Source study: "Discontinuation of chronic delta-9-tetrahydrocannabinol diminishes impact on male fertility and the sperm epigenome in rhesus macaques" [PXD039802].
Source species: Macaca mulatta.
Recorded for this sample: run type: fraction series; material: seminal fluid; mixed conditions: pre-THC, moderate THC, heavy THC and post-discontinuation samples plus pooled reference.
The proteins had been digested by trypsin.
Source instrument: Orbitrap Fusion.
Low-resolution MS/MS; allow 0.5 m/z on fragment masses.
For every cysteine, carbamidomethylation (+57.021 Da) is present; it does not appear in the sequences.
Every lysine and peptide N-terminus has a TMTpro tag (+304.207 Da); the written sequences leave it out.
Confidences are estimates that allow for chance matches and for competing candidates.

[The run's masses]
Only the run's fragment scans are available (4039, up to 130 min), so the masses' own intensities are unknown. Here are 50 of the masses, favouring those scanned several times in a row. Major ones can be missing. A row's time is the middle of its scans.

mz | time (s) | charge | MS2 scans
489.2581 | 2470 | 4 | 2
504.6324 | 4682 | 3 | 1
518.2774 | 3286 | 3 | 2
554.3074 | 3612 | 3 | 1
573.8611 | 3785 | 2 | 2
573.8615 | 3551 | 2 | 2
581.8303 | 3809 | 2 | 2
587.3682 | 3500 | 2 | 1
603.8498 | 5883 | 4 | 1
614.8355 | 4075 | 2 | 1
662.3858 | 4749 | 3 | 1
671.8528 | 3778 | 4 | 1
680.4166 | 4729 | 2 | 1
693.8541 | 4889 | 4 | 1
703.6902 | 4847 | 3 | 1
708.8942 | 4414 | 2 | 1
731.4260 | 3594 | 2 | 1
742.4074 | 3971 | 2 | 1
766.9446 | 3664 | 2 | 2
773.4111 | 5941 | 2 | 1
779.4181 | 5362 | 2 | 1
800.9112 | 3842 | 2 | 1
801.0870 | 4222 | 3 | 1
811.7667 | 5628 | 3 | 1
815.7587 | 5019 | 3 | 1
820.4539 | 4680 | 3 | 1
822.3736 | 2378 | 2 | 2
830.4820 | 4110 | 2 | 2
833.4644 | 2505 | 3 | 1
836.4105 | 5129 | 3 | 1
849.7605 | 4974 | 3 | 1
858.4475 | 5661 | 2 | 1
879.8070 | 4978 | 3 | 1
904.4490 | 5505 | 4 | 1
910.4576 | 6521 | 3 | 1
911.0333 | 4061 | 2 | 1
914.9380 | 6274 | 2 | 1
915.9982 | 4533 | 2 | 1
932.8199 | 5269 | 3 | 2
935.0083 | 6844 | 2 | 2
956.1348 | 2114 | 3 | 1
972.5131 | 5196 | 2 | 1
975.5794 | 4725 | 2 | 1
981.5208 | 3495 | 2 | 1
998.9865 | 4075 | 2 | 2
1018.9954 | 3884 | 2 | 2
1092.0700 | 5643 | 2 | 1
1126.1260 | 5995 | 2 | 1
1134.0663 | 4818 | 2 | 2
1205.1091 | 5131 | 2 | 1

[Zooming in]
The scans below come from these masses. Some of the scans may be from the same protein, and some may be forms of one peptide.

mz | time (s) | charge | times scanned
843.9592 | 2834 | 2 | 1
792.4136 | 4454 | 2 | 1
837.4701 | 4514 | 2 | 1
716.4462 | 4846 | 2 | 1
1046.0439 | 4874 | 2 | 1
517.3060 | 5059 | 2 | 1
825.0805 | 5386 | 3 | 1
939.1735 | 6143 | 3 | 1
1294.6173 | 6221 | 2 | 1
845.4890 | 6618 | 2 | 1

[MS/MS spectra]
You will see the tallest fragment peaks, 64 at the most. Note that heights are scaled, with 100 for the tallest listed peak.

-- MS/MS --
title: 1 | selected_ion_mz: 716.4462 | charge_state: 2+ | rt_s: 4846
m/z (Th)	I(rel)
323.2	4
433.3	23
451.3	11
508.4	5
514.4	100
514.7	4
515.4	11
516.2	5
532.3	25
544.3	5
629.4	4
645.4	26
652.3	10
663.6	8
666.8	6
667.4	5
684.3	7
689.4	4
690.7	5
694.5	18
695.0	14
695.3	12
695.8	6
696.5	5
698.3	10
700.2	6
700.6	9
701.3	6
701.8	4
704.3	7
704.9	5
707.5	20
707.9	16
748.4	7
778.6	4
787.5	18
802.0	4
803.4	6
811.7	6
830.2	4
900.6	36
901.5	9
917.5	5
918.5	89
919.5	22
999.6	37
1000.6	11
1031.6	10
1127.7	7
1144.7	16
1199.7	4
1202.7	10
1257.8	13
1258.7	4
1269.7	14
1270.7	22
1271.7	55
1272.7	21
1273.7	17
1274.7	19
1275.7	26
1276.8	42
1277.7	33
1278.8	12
Top candidate: QVIASDLIIR (prob. 0.99)
Source protein: Low-density lipoprotein receptor-related protein 2 (LRP2, A0A5F8ALS4)
Ion assignments: y4 at 514.4, y5 at 629.4, y7 at 787.5, y8 at 900.6, y9 at 999.6, b1 at 433.3, b2 at 532.3, b3 at 645.4, b5 at 803.4, b6 at 918.5, b7 at 1031.6, b8 at 1144.7, b9 at 1257.8, b8-NH3 at 1127.7, precursor-H2O++ at 707.5, b6 13C at 919.5, y9 13C at 1000.6, b9 13C at 1258.7

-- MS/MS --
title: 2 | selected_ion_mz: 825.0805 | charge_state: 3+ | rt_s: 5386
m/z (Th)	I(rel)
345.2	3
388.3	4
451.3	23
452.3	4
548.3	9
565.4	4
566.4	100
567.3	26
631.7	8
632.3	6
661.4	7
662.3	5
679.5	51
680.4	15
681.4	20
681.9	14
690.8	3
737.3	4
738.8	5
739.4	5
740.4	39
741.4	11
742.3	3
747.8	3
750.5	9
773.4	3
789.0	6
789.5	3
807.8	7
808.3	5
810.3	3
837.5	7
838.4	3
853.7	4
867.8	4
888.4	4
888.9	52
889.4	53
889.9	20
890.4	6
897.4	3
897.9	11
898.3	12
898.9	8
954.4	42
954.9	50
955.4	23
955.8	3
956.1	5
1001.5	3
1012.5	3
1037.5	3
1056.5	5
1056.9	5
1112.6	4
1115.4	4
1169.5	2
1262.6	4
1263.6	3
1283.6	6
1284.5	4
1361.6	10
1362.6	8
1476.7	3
Top candidate: ANSYPYDFVDCSAIDK (prob. 0.99)
Source protein: Lactoperoxidase (EGK_08576, G7NHR9)
Ion assignments: y1 at 451.3, y2 at 566.4, y3 at 679.5, y4 at 750.5, y7 at 1112.6, b4 at 740.4, b7 at 1115.4, b8 at 1262.6, b8++ at 631.7, b9 at 1361.6, b9++ at 681.4, b10 at 1476.7, b10++ at 738.8, b13++ at 898.3, b14++ at 954.9, y2-H2O at 548.3, y3-H2O at 661.4, b13-H2O++ at 889.4, y1 13C at 452.3, y2 13C at 567.3, y3 13C at 680.4, b4 13C at 741.4, b8 13C at 1263.6, b9 13C at 1362.6

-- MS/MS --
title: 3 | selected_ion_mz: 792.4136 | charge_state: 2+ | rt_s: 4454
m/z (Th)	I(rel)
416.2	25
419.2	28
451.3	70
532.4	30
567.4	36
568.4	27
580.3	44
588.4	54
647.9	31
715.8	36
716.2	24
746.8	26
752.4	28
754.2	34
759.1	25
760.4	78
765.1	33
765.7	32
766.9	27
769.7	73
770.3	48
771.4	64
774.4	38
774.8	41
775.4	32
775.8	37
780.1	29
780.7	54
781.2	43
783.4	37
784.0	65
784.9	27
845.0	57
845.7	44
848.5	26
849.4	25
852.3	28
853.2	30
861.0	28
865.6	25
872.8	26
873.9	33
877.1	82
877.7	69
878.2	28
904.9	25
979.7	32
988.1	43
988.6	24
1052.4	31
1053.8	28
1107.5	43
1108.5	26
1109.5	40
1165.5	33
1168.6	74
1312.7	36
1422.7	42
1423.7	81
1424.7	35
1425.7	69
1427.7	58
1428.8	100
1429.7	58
Top candidate: NLSLCFEGSPR (prob. 0.90)
Source protein: Calmin (CLMN, A0A1D5QQ41)
Ion assignments: y4 at 416.2, y7 at 852.3, y9 at 1052.4, y10 at 1165.5, b1 at 419.2, b2 at 532.4, b7 at 1168.6, b9 at 1312.7, precursor-H2O++ at 783.4

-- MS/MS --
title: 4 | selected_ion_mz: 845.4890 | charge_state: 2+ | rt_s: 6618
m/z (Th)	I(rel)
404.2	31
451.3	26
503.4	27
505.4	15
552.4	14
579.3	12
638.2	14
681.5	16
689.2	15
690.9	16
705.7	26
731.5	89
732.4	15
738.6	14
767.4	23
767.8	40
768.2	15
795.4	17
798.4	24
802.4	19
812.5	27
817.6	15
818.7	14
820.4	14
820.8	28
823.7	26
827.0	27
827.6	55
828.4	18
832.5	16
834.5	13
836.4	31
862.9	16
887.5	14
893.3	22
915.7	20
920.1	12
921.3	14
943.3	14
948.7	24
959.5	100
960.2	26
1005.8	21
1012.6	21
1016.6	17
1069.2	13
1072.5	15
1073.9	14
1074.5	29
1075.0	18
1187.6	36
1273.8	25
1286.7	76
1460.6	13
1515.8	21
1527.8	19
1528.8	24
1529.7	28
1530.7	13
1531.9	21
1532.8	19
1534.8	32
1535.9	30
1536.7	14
Top candidate: VVLDAITQELER (prob. 0.99)
Source protein: SWI/SNF-related matrix-associated actin-dependent regulator of chromatin subfamily A-like protein 1 (SMARCAL1, F7CQX8)
Ion assignments: y8 at 959.5, y9 at 1074.5, y10 at 1187.6, y11 at 1286.7, b1 at 404.2, b2 at 503.4, b4 at 731.5, b5 at 802.4, b6 at 915.7, b7 at 1016.6, b9 at 1273.8, b11 at 1515.8, precursor-H2O++ at 836.4, b4 13C at 732.4

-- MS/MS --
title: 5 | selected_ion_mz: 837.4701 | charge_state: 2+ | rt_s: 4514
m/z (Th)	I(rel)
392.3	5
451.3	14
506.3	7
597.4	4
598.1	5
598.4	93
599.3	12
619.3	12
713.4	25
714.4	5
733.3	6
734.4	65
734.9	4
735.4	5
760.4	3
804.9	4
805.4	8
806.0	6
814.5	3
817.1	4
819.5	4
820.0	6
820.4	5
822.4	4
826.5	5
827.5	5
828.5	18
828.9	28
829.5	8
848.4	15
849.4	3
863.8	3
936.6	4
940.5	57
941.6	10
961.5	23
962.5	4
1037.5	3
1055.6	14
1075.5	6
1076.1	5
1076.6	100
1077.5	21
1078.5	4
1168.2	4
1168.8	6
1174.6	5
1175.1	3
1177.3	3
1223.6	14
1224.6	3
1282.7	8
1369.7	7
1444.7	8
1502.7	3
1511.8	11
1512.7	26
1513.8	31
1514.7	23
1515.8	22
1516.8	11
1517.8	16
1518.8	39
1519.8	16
Top candidate: SNLDNIDFK (prob. 0.99)
Source protein: Adenylosuccinate lyase (ADSL, H9Z5Q5)
Ion assignments: y1 at 451.3, y2 at 598.4, y3 at 713.4, y4 at 826.5, y5 at 940.5, y6 at 1055.6, y8 at 1282.7, b1 at 392.3, b2 at 506.3, b3 at 619.3, b4 at 734.4, b5 at 848.4, b6 at 961.5, b7 at 1076.6, b8 at 1223.6, y6-H2O at 1037.5, a5 at 820.4, precursor-H2O++ at 828.5, y2 13C at 599.3, y3 13C at 714.4, b5 13C at 849.4, y5 13C at 941.6, b6 13C at 962.5, b7 13C at 1077.5, b8 13C at 1224.6

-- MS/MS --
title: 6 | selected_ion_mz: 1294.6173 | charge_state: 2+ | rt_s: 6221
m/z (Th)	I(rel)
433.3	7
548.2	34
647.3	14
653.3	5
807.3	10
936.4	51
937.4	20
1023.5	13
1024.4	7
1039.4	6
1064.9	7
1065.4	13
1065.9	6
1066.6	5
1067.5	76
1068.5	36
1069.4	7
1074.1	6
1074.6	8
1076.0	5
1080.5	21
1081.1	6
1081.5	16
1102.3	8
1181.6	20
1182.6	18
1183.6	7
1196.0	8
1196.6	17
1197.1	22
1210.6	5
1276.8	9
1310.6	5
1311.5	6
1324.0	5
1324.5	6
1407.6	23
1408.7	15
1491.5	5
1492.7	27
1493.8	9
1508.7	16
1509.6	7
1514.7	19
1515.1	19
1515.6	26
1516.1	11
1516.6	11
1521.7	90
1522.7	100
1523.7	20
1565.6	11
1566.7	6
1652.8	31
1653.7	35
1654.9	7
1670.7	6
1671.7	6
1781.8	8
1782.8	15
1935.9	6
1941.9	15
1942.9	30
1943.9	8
Top candidate: QDVCEMPNETGPCLAFFIR (prob. 0.99)
Source protein: Eppin (EPPIN, Q9BDL1)
Ion assignments: y5 at 653.3, y8 at 1023.5, y9 at 1080.5, y10 at 1181.6, y11 at 1310.6, y13 at 1521.7, y14 at 1652.8, y15 at 1781.8, y16 at 1941.9, b1 at 433.3, b2 at 548.2, b3 at 647.3, b4 at 807.3, b5 at 936.4, b6 at 1067.5, b9 at 1407.6, b10 at 1508.7, b11 at 1565.6, b14 at 1935.9, a6 at 1039.4, b5 13C at 937.4, y8 13C at 1024.4, b6 13C at 1068.5, y10 13C at 1182.6, b9 13C at 1408.7, b10 13C at 1509.6, y13 13C at 1522.7, b11 13C at 1566.7, y14 13C at 1653.7

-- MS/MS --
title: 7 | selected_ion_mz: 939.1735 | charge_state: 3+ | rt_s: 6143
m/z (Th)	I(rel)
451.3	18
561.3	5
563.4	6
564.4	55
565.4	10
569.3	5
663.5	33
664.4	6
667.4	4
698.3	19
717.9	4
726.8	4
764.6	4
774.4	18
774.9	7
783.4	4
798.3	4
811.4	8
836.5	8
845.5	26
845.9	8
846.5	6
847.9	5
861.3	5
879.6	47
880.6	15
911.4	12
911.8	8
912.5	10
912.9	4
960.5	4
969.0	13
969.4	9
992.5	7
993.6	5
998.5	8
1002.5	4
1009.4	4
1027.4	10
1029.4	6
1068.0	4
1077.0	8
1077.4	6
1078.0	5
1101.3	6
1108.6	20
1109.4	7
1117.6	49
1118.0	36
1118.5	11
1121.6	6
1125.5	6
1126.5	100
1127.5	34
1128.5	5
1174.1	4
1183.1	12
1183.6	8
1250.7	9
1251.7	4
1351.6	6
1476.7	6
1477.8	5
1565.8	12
Top candidate: AFCDLSQPQTLEELN(deam)TVLK (prob. 0.99)
Source protein: Lactoperoxidase (EGK_08576, G7NHR9)
Ion assignments: y1 at 451.3, y2 at 564.4, y3 at 663.5, y4 at 764.6, y5 at 879.6, y6 at 992.5, y7 at 1121.6, y7++ at 561.3, y8 at 1250.7, y12++ at 845.5, b4 at 798.3, b5 at 911.4, b6 at 998.5, b9 at 1351.6, b10++ at 726.8, b11 at 1565.8, b11++ at 783.4, b12++ at 847.9, b14++ at 969.0, b16++ at 1077.0, b18++ at 1183.1, y12-H2O++ at 836.5, b7-H2O at 1108.6, b9-H2O++ at 667.4, b10-H2O++ at 717.9, b11-H2O++ at 774.4, b16-H2O++ at 1068.0, b17-H2O++ at 1117.6, b18-H2O++ at 1174.1, b7 or b17++ at 1126.5, y2 13C at 565.4, y3 13C at 664.4, y5 13C at 880.6, y6 13C at 993.6, y8 13C at 1251.7

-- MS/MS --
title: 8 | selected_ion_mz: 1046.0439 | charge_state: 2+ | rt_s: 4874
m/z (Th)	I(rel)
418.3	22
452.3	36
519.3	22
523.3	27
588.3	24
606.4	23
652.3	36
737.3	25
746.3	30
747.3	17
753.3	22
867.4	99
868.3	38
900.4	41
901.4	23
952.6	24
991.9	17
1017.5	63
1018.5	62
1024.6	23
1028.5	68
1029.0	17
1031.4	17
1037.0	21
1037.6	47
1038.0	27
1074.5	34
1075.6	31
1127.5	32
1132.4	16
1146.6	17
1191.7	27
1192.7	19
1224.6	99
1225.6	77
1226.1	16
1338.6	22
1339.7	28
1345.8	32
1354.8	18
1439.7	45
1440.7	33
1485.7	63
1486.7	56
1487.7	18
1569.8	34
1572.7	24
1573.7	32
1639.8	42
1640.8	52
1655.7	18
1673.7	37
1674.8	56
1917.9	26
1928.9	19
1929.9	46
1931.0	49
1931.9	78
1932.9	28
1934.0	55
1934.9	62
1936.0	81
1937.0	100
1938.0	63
Top candidate: FAETNPQVYYQASLR (prob. 0.99)
Source protein: Low-density lipoprotein receptor-related protein 2 (LRP2, A0A5F8ALS4)
Ion assignments: y6 at 737.3, y7 at 900.4, y9 at 1127.5, y10 at 1224.6, y11 at 1338.6, y12 at 1439.7, y14 at 1639.8, b1 at 452.3, b2 at 523.3, b3 at 652.3, b4 at 753.3, b5 at 867.4, b8 at 1191.7, b9 at 1354.8, b7-H2O at 1074.5, precursor-H2O++ at 1037.0, precursor-NH3++ at 1038.0, b5 13C at 868.3, y7 13C at 901.4, b8 13C at 1192.7, y10 13C at 1225.6, y12 13C at 1440.7, y14 13C at 1640.8

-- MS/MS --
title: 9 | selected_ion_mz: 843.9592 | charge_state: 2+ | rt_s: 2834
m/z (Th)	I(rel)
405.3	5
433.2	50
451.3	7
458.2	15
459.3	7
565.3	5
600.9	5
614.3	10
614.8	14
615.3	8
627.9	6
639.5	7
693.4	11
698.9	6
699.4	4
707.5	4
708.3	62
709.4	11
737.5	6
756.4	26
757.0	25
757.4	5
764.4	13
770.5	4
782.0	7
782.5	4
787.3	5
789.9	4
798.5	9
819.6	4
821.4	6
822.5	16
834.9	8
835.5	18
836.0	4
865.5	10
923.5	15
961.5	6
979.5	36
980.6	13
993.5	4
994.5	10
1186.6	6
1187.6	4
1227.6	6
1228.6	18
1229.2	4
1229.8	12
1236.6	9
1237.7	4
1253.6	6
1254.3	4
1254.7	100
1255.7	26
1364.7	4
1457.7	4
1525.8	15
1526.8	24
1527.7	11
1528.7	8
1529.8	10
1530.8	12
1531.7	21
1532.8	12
Top candidate: QPYATNPCK (prob. 0.99)
Source protein: Low-density lipoprotein receptor-related protein 2 (LRP2, A0A5F8ALS4)
Ion assignments: y1 at 451.3, y3 at 708.3, y4 at 822.5, y5 at 923.5, y6 at 994.5, y8 at 1254.7, y8++ at 627.9, b1 at 433.2, b3 at 693.4, b4 at 764.4, b5 at 865.5, b6 at 979.5, b8 at 1236.6, b6-H2O at 961.5, a1 at 405.3, precursor-H2O++ at 834.9, y3 13C at 709.4, b6 13C at 980.6, y8 13C at 1255.7

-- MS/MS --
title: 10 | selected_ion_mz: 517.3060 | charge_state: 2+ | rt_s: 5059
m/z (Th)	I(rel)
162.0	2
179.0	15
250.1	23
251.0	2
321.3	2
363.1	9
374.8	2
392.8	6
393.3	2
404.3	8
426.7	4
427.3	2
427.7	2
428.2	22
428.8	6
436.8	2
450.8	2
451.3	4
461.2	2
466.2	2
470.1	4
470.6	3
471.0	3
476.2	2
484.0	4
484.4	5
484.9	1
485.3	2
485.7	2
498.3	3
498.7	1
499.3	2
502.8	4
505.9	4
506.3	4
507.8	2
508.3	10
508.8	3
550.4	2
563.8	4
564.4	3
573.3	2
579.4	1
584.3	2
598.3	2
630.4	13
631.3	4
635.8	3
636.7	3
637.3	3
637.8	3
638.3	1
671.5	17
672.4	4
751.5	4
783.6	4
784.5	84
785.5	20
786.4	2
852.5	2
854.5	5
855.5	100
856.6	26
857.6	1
Top candidate: VGPLLAC (prob. 0.99)
Source protein: Lactoperoxidase (EGK_08576, G7NHR9)
Ion assignments: y1 at 179.0, y2 at 250.1, y3 at 363.1, y4 at 476.2, y6 at 630.4, b1 at 404.3, b4 at 671.5, b5 at 784.5, b6 at 855.5, precursor-H2O++ at 508.3, y6 13C at 631.3, b4 13C at 672.4, b5 13C at 785.5, b6 13C at 856.6

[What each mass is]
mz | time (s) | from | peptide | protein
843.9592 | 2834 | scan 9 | QPYATNPCK | LRP2
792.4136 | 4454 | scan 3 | NLSLCFEGSPR | CLMN
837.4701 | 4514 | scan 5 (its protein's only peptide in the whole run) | SNLDNIDFK | ADSL (rests on one peptide)
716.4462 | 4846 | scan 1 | QVIASDLIIR | LRP2
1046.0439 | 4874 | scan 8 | FAETNPQVYYQASLR | LRP2
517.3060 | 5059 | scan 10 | VGPLLAC | Lactoperoxidase (G7NHR9)
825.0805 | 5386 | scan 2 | ANSYPYDFVDCSAIDK | Lactoperoxidase (G7NHR9)
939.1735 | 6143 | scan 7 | AFCDLSQPQTLEELN(deam)TVLK | Lactoperoxidase (G7NHR9)
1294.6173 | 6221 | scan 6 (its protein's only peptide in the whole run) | QDVCEMPNETGPCLAFFIR | EPPIN (rests on one peptide)
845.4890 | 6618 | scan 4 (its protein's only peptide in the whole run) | VVLDAITQELER | SMARCAL1 (rests on one peptide)

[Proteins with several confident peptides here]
- Scans 1, 8 and 9: 3 peptides of Low-density lipoprotein receptor-related protein 2 (LRP2, A0A5F8ALS4). These scans cover residues 630-644, 656-664 and 1639-1648 of its 4660 residues.
- Scans 2, 7 and 10: 3 peptides of Lactoperoxidase (EGK_08576, G7NHR9). These scans cover residues 571-589, 624-630 and 689-704 of its 715 residues.